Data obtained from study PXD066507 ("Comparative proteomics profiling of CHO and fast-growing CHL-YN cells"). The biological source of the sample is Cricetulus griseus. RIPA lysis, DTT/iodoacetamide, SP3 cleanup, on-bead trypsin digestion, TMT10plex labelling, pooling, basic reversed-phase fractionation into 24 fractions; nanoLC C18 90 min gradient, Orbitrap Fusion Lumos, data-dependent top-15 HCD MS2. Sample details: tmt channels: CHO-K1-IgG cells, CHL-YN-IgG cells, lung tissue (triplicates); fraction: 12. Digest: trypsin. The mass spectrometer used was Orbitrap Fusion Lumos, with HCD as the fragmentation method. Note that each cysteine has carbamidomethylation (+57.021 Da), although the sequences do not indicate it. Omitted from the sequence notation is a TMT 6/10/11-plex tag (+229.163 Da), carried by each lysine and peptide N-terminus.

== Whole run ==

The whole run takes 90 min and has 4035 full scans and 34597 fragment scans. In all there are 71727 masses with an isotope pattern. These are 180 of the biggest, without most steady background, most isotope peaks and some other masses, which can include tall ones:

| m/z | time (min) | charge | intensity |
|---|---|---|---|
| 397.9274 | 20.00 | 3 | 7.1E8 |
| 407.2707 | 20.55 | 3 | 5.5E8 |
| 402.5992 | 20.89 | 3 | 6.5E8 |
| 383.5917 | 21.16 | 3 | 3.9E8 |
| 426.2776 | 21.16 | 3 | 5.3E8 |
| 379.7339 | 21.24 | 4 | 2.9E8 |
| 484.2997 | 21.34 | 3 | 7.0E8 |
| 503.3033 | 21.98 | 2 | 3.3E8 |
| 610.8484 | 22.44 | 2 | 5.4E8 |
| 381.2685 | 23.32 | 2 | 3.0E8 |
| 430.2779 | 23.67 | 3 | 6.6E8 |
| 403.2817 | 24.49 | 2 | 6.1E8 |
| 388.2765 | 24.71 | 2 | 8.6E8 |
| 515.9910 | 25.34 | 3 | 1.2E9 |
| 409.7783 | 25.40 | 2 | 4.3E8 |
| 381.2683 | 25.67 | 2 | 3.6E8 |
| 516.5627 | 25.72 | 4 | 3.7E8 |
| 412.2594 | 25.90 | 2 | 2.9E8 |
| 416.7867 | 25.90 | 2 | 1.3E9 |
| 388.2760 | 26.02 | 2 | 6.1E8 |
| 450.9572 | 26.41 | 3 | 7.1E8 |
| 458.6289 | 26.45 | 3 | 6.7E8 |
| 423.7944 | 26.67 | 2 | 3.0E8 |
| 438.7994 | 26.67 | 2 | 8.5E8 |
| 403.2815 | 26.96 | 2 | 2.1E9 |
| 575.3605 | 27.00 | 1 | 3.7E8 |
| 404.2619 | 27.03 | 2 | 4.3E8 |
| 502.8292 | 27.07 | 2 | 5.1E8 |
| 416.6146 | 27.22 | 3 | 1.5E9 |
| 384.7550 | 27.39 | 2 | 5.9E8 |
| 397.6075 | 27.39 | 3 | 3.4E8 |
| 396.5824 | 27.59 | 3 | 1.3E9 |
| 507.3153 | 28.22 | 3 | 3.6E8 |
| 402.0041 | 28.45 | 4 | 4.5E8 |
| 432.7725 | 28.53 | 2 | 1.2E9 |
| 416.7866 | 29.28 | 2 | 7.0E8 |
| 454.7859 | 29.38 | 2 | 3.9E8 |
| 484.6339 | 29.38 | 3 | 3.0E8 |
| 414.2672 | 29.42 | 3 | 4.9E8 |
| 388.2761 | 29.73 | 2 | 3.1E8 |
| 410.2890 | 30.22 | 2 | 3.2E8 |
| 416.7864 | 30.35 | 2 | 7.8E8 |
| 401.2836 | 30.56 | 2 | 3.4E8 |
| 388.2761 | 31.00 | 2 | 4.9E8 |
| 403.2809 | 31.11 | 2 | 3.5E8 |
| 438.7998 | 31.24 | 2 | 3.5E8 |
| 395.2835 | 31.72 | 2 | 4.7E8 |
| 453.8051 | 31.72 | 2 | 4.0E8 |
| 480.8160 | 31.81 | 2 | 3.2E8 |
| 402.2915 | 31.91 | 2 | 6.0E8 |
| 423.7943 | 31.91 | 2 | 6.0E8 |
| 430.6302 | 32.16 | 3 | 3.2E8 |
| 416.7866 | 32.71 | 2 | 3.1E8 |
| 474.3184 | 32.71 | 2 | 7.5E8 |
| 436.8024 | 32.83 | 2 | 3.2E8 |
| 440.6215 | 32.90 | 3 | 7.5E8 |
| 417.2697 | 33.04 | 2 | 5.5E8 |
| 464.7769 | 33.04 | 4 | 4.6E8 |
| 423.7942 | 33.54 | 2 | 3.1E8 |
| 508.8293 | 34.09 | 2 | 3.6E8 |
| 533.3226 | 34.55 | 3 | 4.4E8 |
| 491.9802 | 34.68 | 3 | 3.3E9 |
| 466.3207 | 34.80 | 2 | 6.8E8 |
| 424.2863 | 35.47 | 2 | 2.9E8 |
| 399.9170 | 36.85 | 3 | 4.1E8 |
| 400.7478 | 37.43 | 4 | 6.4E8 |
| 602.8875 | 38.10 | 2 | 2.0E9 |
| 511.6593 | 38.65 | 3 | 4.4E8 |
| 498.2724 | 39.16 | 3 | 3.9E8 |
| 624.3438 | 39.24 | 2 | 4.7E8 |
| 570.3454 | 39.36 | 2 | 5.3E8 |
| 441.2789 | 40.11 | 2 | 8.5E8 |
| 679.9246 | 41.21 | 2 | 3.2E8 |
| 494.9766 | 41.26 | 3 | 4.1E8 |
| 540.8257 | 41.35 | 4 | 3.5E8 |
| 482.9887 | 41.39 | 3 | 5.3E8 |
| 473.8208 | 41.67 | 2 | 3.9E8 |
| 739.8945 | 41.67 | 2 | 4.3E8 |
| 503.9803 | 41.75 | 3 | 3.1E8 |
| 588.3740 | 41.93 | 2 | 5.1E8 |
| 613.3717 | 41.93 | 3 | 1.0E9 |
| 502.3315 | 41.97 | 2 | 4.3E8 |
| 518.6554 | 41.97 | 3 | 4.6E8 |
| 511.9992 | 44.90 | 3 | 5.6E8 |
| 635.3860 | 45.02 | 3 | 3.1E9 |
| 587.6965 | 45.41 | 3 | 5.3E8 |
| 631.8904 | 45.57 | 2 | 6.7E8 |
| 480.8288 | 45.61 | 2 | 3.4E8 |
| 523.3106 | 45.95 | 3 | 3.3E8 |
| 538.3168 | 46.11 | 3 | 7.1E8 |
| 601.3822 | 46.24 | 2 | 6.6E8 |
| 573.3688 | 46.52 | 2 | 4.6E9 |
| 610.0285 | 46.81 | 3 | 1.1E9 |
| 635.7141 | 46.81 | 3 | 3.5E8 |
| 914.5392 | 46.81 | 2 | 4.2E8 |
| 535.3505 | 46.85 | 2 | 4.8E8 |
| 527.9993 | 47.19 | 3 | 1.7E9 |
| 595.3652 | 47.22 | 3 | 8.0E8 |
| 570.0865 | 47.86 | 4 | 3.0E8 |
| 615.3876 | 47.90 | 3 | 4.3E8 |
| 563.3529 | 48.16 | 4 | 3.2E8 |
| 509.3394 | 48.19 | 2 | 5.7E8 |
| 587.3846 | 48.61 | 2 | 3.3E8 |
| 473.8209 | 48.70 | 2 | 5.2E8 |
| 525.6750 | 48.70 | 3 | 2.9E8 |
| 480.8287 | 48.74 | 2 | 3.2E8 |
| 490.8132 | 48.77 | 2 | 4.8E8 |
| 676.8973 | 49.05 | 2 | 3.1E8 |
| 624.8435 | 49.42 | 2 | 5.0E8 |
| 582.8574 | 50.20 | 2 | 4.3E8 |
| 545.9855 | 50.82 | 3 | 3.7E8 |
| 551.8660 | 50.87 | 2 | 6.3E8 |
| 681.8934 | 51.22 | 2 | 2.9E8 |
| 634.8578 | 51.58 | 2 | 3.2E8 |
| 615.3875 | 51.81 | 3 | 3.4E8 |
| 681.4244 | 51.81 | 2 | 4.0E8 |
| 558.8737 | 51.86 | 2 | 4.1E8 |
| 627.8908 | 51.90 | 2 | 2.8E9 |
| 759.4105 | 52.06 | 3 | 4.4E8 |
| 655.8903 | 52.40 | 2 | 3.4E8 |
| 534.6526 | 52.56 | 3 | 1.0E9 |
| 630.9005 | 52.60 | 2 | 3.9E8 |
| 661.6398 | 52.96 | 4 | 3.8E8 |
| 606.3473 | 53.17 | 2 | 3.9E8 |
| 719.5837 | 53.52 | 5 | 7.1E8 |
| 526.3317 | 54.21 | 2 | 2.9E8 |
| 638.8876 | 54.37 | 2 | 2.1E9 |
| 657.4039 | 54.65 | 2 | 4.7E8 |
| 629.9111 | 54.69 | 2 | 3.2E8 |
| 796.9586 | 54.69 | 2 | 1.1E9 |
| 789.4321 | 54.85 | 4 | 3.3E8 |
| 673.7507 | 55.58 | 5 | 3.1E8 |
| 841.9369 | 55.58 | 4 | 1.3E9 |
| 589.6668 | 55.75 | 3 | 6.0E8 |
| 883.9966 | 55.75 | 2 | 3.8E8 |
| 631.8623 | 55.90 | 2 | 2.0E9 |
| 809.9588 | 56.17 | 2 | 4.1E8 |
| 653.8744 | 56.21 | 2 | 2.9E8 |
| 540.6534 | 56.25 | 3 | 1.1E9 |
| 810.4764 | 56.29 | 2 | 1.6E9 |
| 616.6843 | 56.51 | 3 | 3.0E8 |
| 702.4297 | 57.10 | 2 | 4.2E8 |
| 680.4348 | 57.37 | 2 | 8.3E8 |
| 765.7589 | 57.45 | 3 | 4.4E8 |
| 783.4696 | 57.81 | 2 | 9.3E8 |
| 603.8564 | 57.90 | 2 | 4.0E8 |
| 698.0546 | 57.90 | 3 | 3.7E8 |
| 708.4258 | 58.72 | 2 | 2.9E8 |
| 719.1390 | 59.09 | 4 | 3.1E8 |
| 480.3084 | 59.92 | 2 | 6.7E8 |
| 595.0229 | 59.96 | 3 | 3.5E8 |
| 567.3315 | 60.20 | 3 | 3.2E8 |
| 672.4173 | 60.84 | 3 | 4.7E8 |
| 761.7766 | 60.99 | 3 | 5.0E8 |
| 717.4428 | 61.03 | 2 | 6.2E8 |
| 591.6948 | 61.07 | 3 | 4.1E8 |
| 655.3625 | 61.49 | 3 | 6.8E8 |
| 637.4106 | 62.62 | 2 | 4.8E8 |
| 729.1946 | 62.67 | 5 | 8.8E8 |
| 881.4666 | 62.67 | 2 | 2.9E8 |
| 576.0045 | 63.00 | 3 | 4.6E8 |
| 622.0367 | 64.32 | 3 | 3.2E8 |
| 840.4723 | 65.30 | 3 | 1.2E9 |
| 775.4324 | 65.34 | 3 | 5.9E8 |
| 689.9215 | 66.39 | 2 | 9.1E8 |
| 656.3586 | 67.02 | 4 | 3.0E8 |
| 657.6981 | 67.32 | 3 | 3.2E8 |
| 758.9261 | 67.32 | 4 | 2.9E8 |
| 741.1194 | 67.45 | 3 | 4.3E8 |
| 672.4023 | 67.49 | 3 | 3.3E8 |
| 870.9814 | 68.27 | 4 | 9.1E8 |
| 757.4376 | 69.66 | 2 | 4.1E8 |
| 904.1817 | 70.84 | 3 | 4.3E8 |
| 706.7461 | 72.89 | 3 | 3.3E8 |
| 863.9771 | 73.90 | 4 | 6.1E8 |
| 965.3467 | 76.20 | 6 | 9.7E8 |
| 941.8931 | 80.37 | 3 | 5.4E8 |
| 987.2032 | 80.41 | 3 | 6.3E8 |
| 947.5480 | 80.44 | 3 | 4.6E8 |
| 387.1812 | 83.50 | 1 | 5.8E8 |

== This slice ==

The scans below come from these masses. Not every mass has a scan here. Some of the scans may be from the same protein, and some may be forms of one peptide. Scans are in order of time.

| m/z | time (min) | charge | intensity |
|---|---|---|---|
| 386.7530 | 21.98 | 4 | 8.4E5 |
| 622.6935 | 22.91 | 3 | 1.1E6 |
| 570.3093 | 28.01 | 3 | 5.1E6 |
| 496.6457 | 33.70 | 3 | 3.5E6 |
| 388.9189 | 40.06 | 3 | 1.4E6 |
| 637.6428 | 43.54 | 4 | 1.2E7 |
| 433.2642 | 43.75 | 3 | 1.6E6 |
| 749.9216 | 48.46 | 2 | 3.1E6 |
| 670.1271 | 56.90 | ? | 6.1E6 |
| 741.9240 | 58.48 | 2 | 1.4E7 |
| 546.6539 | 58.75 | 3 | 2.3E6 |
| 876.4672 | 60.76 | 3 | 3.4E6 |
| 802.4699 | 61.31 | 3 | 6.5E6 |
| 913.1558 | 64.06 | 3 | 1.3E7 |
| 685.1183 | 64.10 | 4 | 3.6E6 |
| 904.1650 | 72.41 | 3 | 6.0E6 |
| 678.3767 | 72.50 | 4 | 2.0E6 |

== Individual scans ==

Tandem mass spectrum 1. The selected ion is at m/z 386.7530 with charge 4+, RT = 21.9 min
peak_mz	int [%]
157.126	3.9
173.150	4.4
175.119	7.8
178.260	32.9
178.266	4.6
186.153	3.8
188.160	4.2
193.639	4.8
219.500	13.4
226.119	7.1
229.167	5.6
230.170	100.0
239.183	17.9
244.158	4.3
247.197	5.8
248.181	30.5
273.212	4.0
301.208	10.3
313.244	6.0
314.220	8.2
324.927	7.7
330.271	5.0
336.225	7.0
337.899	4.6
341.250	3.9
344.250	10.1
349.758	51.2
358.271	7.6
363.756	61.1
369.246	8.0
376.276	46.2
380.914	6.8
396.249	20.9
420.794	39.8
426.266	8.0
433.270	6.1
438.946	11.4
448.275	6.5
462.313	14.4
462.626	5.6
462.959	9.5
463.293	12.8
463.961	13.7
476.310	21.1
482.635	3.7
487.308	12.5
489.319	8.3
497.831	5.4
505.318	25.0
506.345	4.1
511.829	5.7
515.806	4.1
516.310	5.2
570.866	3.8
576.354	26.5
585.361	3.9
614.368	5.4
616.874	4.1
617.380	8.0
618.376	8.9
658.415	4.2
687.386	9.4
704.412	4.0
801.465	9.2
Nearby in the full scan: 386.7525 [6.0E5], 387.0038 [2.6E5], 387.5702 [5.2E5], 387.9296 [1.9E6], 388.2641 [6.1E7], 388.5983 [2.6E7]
Peptide matches:
  RKPQAEK: firm, 99%
Source protein: Bromodomain containing 4 (A0A8C2QNF9)
What each peak is: [(376.276, "y1"), (505.318, "y2"), (576.354, "y3"), (704.412, "y4"), (801.465, "y5"), (193.639, "b1(2+)"), (420.794, "b3(2+)"), (487.308, "y2-18"), (244.158, "y2-18(2+)"), (687.386, "y4-17"), (570.866, "y6-18(2+)"), (363.756, "b2-17(2+)"), (476.310, "b4-17(2+)"), (511.829, "b5-17(2+)"), (230.170, "whole tag")]

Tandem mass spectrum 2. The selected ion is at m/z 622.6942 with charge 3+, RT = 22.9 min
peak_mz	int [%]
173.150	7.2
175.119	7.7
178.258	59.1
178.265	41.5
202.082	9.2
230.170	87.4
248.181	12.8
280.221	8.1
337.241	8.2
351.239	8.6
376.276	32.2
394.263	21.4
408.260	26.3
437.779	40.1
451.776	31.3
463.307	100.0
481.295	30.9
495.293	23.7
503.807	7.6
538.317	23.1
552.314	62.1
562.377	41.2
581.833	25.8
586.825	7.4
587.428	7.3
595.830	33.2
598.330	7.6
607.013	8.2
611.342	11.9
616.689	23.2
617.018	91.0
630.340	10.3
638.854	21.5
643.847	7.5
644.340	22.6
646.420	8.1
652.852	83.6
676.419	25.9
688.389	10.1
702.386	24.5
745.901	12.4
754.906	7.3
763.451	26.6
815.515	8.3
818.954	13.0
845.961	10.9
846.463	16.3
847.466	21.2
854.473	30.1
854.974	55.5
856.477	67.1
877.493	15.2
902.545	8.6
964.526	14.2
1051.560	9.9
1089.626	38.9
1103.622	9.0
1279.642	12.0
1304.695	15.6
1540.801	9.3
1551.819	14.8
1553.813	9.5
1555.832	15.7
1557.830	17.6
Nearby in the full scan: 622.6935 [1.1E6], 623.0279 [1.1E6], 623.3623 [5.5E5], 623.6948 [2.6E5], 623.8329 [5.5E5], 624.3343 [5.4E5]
Peptide matches:
  KNNSSNSNVSK: firm, 99%
Source protein: Bromodomain containing 4 (A0A8C2QNF9)
What each peak is: [(376.276, "y1"), (463.307, "y2"), (562.377, "y3"), (676.419, "y4"), (763.451, "y5"), (877.493, "y6"), (964.526, "y7"), (1051.560, "y8"), (1279.642, "y10"), (587.428, "b1"), (351.239, "b2(2+)"), (815.515, "b3"), (408.260, "b3(2+)"), (902.545, "b4"), (451.776, "b4(2+)"), (495.293, "b5(2+)"), (1103.622, "b6"), (552.314, "b6(2+)"), (595.830, "b7(2+)"), (1304.695, "b8"), (652.852, "b8(2+)"), (702.386, "b9(2+)"), (745.901, "b10(2+)"), (586.825, "b7-18(2+)"), (643.847, "b8-18(2+)"), (644.340, "b8-17(2+)"), (616.689, "parent-18(3+)"), (617.018, "parent-17(3+)"), (202.082, "internal NS"), (230.170, "whole tag")]

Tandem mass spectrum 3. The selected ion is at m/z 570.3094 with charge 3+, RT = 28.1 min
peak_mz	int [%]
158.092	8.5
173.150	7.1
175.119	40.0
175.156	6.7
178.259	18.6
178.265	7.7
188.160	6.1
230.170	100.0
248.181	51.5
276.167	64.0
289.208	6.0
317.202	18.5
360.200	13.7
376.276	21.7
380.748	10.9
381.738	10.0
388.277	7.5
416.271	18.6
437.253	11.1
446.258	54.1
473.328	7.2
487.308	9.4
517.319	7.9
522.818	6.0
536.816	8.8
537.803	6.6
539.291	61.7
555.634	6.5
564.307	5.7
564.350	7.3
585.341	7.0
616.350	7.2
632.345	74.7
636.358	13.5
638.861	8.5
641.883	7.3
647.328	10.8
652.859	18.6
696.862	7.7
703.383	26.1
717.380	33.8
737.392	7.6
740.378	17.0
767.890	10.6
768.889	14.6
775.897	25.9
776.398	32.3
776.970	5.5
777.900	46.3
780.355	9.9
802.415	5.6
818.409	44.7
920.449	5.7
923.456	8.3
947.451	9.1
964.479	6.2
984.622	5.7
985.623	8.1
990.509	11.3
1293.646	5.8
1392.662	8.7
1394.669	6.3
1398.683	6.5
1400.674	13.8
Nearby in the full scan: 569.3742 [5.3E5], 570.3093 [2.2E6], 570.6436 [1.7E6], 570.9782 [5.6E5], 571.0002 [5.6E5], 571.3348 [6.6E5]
Peptide matches:
  SVTDADEKETR: firm, 99%
Source protein: Signal peptide peptidase-like 2A (Sppl2a, A0A8C2LGG7)
What each peak is: [(175.119, "y1"), (276.167, "y2"), (381.738, "y4(2+)"), (446.258, "y5(2+)"), (539.291, "y7(2+)"), (1293.646, "y9"), (647.328, "y9(2+)"), (696.862, "y10(2+)"), (317.202, "b1"), (416.271, "b2"), (517.319, "b3"), (632.345, "b4"), (703.383, "b5"), (818.409, "b6"), (947.451, "b7"), (652.859, "b8(2+)"), (717.380, "b9(2+)"), (158.092, "y1-17"), (437.253, "y5-18(2+)"), (289.208, "a1"), (388.277, "a2"), (564.307, "parent-18(3+)"), (487.308, "internal EK"), (616.350, "internal EKE"), (230.170, "whole tag")]

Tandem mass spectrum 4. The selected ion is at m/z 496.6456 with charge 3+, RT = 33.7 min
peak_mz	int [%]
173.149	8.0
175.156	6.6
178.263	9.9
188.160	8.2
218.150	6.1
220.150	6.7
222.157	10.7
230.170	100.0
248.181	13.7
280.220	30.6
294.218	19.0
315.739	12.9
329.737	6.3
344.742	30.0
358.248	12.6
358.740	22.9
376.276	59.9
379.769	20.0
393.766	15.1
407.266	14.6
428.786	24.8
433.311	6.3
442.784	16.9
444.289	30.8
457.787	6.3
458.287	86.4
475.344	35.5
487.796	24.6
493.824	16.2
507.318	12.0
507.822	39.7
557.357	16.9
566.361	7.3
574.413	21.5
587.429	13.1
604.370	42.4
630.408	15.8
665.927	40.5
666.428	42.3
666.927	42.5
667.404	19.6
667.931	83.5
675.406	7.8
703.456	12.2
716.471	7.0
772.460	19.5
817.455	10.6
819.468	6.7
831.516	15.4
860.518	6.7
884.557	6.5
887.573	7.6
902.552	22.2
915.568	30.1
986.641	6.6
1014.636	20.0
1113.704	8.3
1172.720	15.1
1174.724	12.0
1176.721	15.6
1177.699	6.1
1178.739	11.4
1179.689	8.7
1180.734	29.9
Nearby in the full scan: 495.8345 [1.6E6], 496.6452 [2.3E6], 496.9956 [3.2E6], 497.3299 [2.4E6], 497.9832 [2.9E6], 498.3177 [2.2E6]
Peptide matches:
  KEPAPMK: firm, 99%
Source protein: Bromodomain containing 4 (A0A8C2QNF9)
What each peak is: [(376.276, "y1"), (507.318, "y2"), (604.370, "y3"), (675.406, "y4"), (772.460, "y5"), (587.429, "b1"), (294.218, "b1(2+)"), (716.471, "b2"), (358.740, "b2(2+)"), (407.266, "b3(2+)"), (884.557, "b4"), (442.784, "b4(2+)"), (230.170, "whole tag")]
Probably mixed in: KAGAEVVK (3+), giving y2 475.344, y3 574.413, y4 703.456, y6 831.516, y7 902.552, b5 915.568, b6 1014.636, b7 1113.704

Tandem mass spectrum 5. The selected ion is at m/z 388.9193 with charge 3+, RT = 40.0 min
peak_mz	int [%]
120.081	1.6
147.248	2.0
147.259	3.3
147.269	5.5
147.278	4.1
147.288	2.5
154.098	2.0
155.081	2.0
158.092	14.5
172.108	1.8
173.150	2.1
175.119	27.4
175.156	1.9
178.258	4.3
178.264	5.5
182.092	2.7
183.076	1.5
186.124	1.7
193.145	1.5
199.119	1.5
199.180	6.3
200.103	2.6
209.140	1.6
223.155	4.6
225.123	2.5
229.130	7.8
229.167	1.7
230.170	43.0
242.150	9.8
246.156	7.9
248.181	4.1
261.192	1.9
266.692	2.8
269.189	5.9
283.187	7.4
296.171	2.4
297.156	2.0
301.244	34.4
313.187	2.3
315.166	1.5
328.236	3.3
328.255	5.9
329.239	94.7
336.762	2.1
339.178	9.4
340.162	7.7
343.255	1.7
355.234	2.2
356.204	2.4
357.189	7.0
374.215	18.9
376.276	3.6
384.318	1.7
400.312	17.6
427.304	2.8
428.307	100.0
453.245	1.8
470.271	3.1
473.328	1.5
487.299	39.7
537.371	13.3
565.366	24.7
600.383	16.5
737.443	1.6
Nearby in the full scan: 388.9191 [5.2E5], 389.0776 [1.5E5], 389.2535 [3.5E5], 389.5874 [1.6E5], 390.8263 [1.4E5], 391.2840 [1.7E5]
Peptide matches:
  VVHIIQAR: firm, 99%
Source protein: a variant or close relative of Bromodomain containing 4 (A0A8C2QNF9)
What each peak is: [(175.119, "y1"), (246.156, "y2"), (374.215, "y3"), (487.299, "y4"), (600.383, "y5"), (737.443, "y6"), (329.239, "b1"), (428.307, "b2"), (565.366, "b3"), (283.187, "b3(2+)"), (158.092, "y1-17"), (229.130, "y2-17"), (356.204, "y3-18"), (357.189, "y3-17"), (470.271, "y4-17"), (301.244, "a1"), (400.312, "a2"), (537.371, "a3"), (172.108, "internal QA-28"), (200.103, "internal QA"), (242.150, "internal IQ"), (313.187, "internal IQA"), (355.234, "internal IIQ"), (230.170, "whole tag")]

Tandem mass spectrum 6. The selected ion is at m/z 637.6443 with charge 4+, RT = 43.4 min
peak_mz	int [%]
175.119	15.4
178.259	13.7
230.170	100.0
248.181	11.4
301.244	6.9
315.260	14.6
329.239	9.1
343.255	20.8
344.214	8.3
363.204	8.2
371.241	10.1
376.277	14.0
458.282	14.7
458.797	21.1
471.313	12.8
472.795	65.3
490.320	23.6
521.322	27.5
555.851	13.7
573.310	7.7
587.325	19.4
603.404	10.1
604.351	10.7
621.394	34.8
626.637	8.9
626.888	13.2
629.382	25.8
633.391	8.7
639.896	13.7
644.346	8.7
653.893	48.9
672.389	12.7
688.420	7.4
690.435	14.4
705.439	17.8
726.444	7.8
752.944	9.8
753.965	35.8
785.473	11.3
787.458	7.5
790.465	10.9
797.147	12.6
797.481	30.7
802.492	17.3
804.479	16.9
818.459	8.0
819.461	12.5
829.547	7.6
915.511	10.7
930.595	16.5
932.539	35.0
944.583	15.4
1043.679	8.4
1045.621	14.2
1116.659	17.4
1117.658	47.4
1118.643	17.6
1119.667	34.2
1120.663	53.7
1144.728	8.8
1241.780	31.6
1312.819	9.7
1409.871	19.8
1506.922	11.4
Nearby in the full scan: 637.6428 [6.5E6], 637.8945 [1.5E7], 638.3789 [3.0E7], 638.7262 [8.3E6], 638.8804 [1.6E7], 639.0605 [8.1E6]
Peptide matches:
  VEEKPPPAPTITTKPVR: firm, 99%
Source protein: Protein PRRC2C isoform X2 (Prrc2c, A0A9J7JSD1)
What each peak is: [(175.119, "y1"), (371.241, "y3"), (829.547, "y5"), (930.595, "y6"), (1043.679, "y7"), (1144.728, "y8"), (1241.780, "y9"), (621.394, "y9(2+)"), (1312.819, "y10"), (1409.871, "y11"), (705.439, "y11(2+)"), (1506.922, "y12"), (753.965, "y12(2+)"), (802.492, "y13(2+)"), (329.239, "b1"), (458.282, "b2"), (587.325, "b3"), (944.583, "b4"), (472.795, "b4(2+)"), (521.322, "b5(2+)"), (653.893, "b8(2+)"), (752.944, "b10(2+)"), (726.444, "b14(3+)"), (301.244, "a1"), (633.391, "parent-17(4+)"), (363.204, "internal PPPA"), (230.170, "whole tag")]

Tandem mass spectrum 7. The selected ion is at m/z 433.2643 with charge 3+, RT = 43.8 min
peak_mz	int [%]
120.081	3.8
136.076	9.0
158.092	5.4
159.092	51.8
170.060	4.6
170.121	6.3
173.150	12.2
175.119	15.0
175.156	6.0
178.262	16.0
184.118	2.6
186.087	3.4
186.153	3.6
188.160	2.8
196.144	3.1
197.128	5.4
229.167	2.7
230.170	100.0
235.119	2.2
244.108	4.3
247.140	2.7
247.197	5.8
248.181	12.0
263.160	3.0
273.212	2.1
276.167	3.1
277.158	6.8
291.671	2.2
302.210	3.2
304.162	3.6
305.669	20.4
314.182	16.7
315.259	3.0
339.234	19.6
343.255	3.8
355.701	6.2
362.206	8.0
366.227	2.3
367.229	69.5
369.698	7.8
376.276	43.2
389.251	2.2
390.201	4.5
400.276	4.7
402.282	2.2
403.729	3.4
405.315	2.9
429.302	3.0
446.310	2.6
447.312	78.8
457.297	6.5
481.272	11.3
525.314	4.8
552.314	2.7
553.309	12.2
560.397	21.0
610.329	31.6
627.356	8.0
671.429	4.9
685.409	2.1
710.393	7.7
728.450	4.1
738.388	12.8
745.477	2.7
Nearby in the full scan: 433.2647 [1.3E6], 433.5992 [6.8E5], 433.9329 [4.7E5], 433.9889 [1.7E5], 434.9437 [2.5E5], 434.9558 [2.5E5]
Peptide matches:
  HWGQIAK: firm, 99%
Source protein: Lipase (Lipa, G3HQY6)
What each peak is: [(376.276, "y1"), (447.312, "y2"), (560.397, "y3"), (745.477, "y5"), (367.229, "b1"), (184.118, "b1(2+)"), (553.309, "b2"), (277.158, "b2(2+)"), (610.329, "b3"), (305.669, "b3(2+)"), (738.388, "b4"), (369.698, "b4(2+)"), (429.302, "y2-18"), (671.429, "y4-17"), (728.450, "y5-17"), (339.234, "a1"), (525.314, "a2"), (710.393, "a4"), (158.092, "internal GQ-28"), (186.087, "internal GQ"), (244.108, "internal WG"), (159.092, "Imm-W"), (230.170, "whole tag")]

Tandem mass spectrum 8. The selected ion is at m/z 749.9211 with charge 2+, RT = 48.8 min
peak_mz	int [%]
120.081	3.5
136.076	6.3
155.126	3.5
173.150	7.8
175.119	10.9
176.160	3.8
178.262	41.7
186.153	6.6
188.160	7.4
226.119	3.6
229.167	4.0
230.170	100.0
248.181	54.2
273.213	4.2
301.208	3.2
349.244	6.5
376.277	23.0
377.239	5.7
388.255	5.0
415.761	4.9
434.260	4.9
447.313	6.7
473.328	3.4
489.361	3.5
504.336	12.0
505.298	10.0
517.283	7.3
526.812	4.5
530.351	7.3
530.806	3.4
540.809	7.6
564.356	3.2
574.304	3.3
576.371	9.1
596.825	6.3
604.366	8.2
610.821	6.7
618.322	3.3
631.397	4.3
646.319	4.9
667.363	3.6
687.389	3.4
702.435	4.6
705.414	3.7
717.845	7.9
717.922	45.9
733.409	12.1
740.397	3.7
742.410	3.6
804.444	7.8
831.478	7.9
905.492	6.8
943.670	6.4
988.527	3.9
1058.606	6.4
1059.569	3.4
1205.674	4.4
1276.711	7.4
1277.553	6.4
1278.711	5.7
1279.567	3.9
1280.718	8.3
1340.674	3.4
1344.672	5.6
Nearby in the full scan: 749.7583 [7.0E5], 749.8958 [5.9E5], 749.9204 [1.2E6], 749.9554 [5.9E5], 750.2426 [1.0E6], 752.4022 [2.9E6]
Peptide matches:
  FGAVEATM(ox)AK: firm, 99%
Source protein: Prostaglandin E synthase 2 (Ptges2, A0A8C2M156)
What each peak is: [(376.277, "y1"), (447.313, "y2"), (377.239, "b1"), (434.260, "b2"), (505.298, "b3"), (604.366, "b4"), (733.409, "b5"), (804.444, "b6"), (905.492, "b7"), (530.351, "y3-64"), (631.397, "y4-64"), (702.435, "y5-64"), (831.478, "y6-64"), (1058.606, "y9-64"), (988.527, "b8-64"), (1059.569, "b9-64"), (349.244, "a1"), (576.371, "a4"), (705.414, "a5"), (717.922, "parent-64(2+)"), (120.081, "Imm-F"), (230.170, "whole tag")]

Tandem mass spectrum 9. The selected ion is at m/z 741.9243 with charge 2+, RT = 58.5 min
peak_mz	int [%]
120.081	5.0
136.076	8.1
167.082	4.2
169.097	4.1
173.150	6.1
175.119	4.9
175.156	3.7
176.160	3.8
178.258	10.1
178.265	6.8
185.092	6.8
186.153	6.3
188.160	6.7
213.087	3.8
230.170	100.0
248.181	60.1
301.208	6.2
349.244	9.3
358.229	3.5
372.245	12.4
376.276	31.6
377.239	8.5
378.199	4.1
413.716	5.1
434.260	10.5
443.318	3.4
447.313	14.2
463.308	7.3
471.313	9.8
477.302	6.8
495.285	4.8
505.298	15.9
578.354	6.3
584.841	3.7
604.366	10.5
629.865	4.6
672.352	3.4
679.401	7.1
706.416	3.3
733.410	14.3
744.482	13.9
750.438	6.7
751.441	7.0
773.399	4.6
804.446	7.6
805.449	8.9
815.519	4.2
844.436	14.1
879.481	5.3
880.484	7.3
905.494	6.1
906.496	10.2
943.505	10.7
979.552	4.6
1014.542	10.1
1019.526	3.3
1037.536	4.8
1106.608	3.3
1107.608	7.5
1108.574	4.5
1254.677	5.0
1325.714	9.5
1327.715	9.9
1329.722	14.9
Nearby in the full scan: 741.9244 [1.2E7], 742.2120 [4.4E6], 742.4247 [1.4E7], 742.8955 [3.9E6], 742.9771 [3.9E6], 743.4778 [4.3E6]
Relative to scan 8, the neutral mass is about 15.99 Da lighter. Recurring here: scan 8's b2, b3, b4, b5, b6, b7, y1 and y2.
Peptide matches:
  FGAVEATMAK: firm, 99%
Source protein: Prostaglandin E synthase 2 (Ptges2, A0A8C2M156)
What each peak is: [(376.276, "y1"), (447.313, "y2"), (578.354, "y3"), (679.401, "y4"), (750.438, "y5"), (879.481, "y6"), (1106.608, "y9"), (377.239, "b1"), (434.260, "b2"), (505.298, "b3"), (604.366, "b4"), (733.410, "b5"), (804.446, "b6"), (905.494, "b7"), (349.244, "a1"), (477.302, "a3"), (120.081, "Imm-F"), (230.170, "whole tag")]

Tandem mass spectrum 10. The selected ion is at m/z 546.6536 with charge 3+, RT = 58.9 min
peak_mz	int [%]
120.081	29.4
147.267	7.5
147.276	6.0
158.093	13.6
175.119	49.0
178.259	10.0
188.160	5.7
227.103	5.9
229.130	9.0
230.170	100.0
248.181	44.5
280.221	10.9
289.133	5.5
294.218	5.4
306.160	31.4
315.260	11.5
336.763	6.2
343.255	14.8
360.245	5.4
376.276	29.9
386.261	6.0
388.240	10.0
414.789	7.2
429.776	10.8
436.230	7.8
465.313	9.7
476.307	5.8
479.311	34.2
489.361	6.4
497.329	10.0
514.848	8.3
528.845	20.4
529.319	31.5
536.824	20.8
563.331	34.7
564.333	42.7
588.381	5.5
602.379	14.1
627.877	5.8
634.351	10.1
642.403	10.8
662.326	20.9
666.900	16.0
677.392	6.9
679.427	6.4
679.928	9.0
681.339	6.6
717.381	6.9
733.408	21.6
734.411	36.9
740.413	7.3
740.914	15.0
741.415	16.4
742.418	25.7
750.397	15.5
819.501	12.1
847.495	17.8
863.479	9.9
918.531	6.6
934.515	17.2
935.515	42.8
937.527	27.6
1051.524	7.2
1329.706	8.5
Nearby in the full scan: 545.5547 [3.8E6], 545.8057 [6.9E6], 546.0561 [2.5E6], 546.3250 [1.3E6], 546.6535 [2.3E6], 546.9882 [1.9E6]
Peptide matches:
  KLQEVFEMR: firm, 99%
Source protein: Bromodomain containing 4 (A0A8C2QNF9)
What each peak is: [(175.119, "y1"), (306.160, "y2"), (681.339, "y5"), (1051.524, "y8"), (294.218, "b1(2+)"), (414.789, "b3(2+)"), (479.311, "b4(2+)"), (528.845, "b5(2+)"), (602.379, "b6(2+)"), (666.900, "b7(2+)"), (158.093, "y1-17"), (289.133, "y2-17"), (120.081, "Imm-F"), (230.170, "whole tag")]

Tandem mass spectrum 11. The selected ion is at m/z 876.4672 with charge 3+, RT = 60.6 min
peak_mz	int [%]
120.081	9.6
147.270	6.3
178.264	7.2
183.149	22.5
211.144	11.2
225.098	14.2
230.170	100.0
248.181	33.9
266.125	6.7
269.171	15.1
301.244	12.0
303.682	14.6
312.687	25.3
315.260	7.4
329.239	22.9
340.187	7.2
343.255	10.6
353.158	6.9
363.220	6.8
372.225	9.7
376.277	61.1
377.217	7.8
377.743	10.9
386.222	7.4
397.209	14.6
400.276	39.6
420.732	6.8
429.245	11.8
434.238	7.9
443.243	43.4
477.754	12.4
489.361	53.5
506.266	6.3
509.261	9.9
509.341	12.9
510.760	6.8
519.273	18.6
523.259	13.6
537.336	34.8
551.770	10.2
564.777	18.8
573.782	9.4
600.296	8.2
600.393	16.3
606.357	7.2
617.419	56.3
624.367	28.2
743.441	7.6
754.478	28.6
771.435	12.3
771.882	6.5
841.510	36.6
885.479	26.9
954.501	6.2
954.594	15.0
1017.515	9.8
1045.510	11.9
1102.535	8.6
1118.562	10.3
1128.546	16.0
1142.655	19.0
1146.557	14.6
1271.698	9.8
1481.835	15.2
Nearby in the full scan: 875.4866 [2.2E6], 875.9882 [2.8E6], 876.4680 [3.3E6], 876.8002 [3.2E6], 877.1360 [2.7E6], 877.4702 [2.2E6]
Peptide matches:
  VAHSFNCTPIEGMLSHQLK: firm, 99%
Source protein: Proliferation-associated protein 2G4 (Pa2g4, G3HRK0)
What each peak is: [(376.277, "y1"), (489.361, "y2"), (617.419, "y3"), (754.478, "y4"), (377.743, "y4(2+)"), (841.510, "y5"), (954.594, "y6"), (1142.655, "y8"), (1271.698, "y9"), (1481.835, "y11"), (329.239, "b1"), (400.276, "b2"), (537.336, "b3"), (269.171, "b3(2+)"), (624.367, "b4"), (312.687, "b4(2+)"), (771.435, "b5"), (386.222, "b5(2+)"), (885.479, "b6"), (443.243, "b6(2+)"), (1045.510, "b7"), (523.259, "b7(2+)"), (1146.557, "b8"), (573.782, "b8(2+)"), (771.882, "b12(2+)"), (600.393, "y3-17"), (606.357, "b4-18"), (303.682, "b4-18(2+)"), (377.217, "b5-18(2+)"), (434.238, "b6-18(2+)"), (1128.546, "b8-18"), (564.777, "b8-18(2+)"), (301.244, "a1"), (509.341, "a3"), (743.441, "a5"), (1017.515, "a7"), (1118.562, "a8"), (183.149, "internal PI-28"), (211.144, "internal PI"), (225.098, "internal HS"), (266.125, "internal HQ"), (340.187, "internal PIE"), (353.158, "internal SHQ"), (397.209, "internal PIEG"), (120.081, "Imm-F"), (230.170, "whole tag")]

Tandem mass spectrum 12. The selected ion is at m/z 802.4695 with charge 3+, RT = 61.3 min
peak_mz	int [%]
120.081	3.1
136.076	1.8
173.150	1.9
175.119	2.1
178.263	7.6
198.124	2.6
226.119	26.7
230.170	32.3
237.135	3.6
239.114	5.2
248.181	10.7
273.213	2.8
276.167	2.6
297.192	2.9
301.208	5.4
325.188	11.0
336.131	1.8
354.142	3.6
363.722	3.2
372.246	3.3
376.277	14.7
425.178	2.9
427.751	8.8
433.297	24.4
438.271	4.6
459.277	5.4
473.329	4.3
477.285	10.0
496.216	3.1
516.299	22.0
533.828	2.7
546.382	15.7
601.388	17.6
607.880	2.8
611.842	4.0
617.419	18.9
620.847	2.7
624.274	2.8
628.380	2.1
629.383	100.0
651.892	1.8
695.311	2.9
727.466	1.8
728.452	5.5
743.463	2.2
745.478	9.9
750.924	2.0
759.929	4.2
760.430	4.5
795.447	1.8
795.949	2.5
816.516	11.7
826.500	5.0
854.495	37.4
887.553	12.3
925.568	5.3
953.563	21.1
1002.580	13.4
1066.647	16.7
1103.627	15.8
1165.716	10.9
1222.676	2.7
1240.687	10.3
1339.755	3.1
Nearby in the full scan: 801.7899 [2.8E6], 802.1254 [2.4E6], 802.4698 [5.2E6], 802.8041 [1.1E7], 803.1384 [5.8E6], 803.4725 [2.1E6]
Peptide matches:
  AASGLPQVLVHTDAAQALGK: firm, 99%
Source protein: Selenocysteine lyase (Scly, A0A9J7FBW9)
What each peak is: [(376.277, "y1"), (433.297, "y2"), (546.382, "y3"), (617.419, "y4"), (745.478, "y5"), (816.516, "y6"), (887.553, "y7"), (1002.580, "y8"), (1103.627, "y9"), (1240.687, "y10"), (620.847, "y10(2+)"), (1339.755, "y11"), (301.208, "b1"), (372.246, "b2"), (459.277, "b3"), (516.299, "b4"), (629.383, "b5"), (854.495, "b7"), (953.563, "b8"), (1066.647, "b9"), (1165.716, "b10"), (651.892, "b11(2+)"), (759.929, "b13(2+)"), (795.447, "b14(2+)"), (728.452, "y5-17"), (1222.676, "y10-18"), (611.842, "y10-18(2+)"), (750.924, "b13-18(2+)"), (273.213, "a1"), (601.388, "a5"), (826.500, "a7"), (925.568, "a8"), (198.124, "internal PQ-28"), (226.119, "internal PQ"), (237.135, "internal VH"), (239.114, "internal HT"), (325.188, "internal PQV"), (336.131, "internal HTD-18"), (354.142, "internal HTD"), (425.178, "internal HTDA"), (438.271, "internal LPQV"), (230.170, "whole tag"), (760.430, "b13(2+) isotope"), (795.949, "b14(2+) isotope")]

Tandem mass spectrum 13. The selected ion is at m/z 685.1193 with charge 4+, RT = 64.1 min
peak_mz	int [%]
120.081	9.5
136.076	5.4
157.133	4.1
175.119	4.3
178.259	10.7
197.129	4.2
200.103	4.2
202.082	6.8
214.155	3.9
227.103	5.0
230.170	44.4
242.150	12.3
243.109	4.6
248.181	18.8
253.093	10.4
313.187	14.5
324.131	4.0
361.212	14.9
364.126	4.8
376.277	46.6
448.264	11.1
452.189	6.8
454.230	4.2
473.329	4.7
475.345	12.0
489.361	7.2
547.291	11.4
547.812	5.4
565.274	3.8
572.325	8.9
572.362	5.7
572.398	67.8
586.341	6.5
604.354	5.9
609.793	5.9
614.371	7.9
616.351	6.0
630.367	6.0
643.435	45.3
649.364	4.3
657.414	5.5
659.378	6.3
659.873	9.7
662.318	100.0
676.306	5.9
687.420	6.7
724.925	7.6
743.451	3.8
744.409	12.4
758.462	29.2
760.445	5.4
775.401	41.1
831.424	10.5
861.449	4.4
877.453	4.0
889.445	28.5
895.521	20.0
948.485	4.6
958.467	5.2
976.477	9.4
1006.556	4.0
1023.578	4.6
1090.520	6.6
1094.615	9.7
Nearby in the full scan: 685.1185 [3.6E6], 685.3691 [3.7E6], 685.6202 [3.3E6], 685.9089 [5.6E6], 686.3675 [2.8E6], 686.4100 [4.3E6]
Peptide matches:
  MWDLNSNQAIQIAQHDAPVK: firm, 99%
Source protein: mRNA export factor (Rae1, G3HBL0)
What each peak is: [(376.277, "y1"), (475.345, "y2"), (572.398, "y3"), (643.435, "y4"), (758.462, "y5"), (895.521, "y6"), (448.264, "y6(2+)"), (1023.578, "y7"), (1094.615, "y8"), (547.812, "y8(2+)"), (604.354, "y9(2+)"), (724.925, "y11(2+)"), (760.445, "y12(2+)"), (361.212, "b1"), (547.291, "b2"), (662.318, "b3"), (775.401, "b4"), (889.445, "b5"), (976.477, "b6"), (1090.520, "b7"), (1006.556, "y7-17"), (659.378, "y10-18(2+)"), (659.873, "y10-17(2+)"), (958.467, "b6-18"), (861.449, "a5"), (948.485, "a6"), (197.129, "internal PV"), (200.103, "internal QA"), (202.082, "internal NS"), (214.155, "internal IQ-28"), (242.150, "internal IQ"), (243.109, "internal NQ"), (253.093, "internal HD"), (313.187, "internal QAI"), (324.131, "internal HDA"), (452.189, "internal AQHD"), (230.170, "whole tag")]

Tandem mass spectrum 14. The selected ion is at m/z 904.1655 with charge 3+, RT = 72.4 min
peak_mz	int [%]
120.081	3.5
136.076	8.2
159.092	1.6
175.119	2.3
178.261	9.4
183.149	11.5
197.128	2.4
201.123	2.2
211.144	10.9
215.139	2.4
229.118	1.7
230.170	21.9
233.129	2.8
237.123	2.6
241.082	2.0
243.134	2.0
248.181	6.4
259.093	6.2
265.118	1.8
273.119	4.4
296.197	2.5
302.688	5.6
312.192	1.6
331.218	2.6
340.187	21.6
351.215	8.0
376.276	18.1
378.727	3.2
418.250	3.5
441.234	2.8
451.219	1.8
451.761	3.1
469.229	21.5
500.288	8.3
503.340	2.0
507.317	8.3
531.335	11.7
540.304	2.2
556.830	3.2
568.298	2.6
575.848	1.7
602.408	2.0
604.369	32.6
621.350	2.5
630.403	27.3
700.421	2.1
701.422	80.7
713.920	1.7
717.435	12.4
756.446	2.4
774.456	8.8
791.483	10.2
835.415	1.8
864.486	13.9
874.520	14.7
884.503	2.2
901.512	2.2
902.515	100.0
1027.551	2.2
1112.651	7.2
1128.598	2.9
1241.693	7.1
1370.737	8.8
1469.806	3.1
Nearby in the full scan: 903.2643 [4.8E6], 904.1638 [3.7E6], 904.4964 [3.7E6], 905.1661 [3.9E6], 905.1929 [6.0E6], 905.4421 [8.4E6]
Peptide matches:
  TSLVSGQPLEEVITYYPPMK: firm, 99%
Source protein: Prostaglandin E synthase 2 (Ptges2, A0A8C2M156)
What each peak is: [(376.276, "y1"), (507.317, "y2"), (604.369, "y3"), (302.688, "y3(2+)"), (701.422, "y4"), (351.215, "y4(2+)"), (864.486, "y5"), (1027.551, "y6"), (1128.598, "y7"), (621.350, "y8(2+)"), (331.218, "b1"), (418.250, "b2"), (531.335, "b3"), (630.403, "b4"), (717.435, "b5"), (774.456, "b6"), (902.515, "b7"), (1112.651, "b9"), (1241.693, "b10"), (1370.737, "b11"), (1469.806, "b12"), (756.446, "b6-18"), (884.503, "b7-18"), (503.340, "a3"), (602.408, "a4"), (874.520, "a7"), (183.149, "internal PL-28"), (197.128, "internal IT-18"), (201.123, "internal SL"), (211.144, "internal PL"), (215.139, "internal IT"), (229.118, "internal EV"), (237.123, "internal TY-28"), (241.082, "internal EE-18"), (243.134, "internal LE"), (259.093, "internal EE"), (265.118, "internal TY"), (273.119, "internal SGQ"), (340.187, "internal PLE"), (469.229, "internal PLEE"), (568.298, "internal PLEEV"), (136.076, "Imm-Y"), (230.170, "whole tag")]

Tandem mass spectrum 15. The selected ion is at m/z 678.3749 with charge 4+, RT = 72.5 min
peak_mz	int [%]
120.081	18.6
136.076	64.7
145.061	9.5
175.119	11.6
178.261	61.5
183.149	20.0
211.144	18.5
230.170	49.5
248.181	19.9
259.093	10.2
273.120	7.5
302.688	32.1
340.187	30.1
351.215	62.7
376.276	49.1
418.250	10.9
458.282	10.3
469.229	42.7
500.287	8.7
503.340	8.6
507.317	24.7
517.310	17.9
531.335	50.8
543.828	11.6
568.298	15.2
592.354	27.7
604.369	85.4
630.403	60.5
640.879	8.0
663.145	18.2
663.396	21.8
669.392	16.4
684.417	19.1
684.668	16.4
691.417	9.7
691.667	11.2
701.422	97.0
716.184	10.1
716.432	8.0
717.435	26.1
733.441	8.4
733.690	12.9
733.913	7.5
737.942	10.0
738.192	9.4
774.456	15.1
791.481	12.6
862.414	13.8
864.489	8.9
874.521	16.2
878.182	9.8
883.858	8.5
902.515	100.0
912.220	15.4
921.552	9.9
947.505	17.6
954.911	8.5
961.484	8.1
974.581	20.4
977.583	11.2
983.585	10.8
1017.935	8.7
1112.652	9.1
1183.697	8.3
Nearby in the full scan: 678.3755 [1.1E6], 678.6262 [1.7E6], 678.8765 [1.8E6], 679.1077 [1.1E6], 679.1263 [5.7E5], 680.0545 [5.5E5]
The same neutral mass as scan 14, at another charge and at about the same time. The peaks in common include scan 14's b9, y1, y2, y3, y3(2+), y4, y4(2+) and y5.
Peptide matches:
  TSLVSGQPLEEVITYYPPMK: firm, 99%
Source protein: Prostaglandin E synthase 2 (Ptges2, A0A8C2M156)
What each peak is: [(376.276, "y1"), (507.317, "y2"), (604.369, "y3"), (302.688, "y3(2+)"), (701.422, "y4"), (351.215, "y4(2+)"), (864.489, "y5"), (418.250, "b2"), (531.335, "b3"), (630.403, "b4"), (717.435, "b5"), (774.456, "b6"), (902.515, "b7"), (1112.652, "b9"), (503.340, "a3"), (874.521, "a7"), (145.061, "internal SG"), (183.149, "internal PL-28"), (211.144, "internal PL"), (259.093, "internal EE"), (273.120, "internal SGQ"), (340.187, "internal PLE"), (469.229, "internal PLEE"), (568.298, "internal PLEEV"), (136.076, "Imm-Y"), (230.170, "whole tag")]

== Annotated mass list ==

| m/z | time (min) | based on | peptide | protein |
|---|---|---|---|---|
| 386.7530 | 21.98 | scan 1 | RKPQAEK | Bromodomain containing 4 (A0A8C2QNF9) |
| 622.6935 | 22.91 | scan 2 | KNNSSNSNVSK | Bromodomain containing 4 (A0A8C2QNF9) |
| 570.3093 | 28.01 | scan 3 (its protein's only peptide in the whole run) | SVTDADEKETR | Sppl2a (rests on one peptide) |
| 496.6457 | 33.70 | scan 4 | KEPAPMK | Bromodomain containing 4 (A0A8C2QNF9) |
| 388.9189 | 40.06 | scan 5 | VVHIIQAR | a variant or close relative of Bromodomain containing 4 (A0A8C2QNF9) |
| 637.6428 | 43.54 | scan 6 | VEEKPPPAPTITTKPVR | Prrc2c |
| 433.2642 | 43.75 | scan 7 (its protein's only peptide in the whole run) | HWGQIAK | Lipa (rests on one peptide) |
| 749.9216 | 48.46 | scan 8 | FGAVEATM(ox)AK | Ptges2 |
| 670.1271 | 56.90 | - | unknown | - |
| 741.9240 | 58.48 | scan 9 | FGAVEATMAK | Ptges2 |
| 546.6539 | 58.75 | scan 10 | KLQEVFEMR | Bromodomain containing 4 (A0A8C2QNF9) |
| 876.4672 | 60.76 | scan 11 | VAHSFNCTPIEGMLSHQLK | Pa2g4 |
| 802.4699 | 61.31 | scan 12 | AASGLPQVLVHTDAAQALGK | Scly |
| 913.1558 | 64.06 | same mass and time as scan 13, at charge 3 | MWDLNSNQAIQIAQHDAPVK | Rae1 |
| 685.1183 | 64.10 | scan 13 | MWDLNSNQAIQIAQHDAPVK | Rae1 |
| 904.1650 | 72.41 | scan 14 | TSLVSGQPLEEVITYYPPMK | Ptges2 |
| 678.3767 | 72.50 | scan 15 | TSLVSGQPLEEVITYYPPMK | Ptges2 |

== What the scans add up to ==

- Scans 1, 2, 4, 5 and 10: 5 peptides of Bromodomain containing 4 (A0A8C2QNF9) or of its close relatives.
- Scans 8, 9, 14 and 15: 2 peptides of Prostaglandin E synthase 2 (Ptges2, A0A8C2M156). These scans cover residues 173-192 and 269-278 of its 382 residues.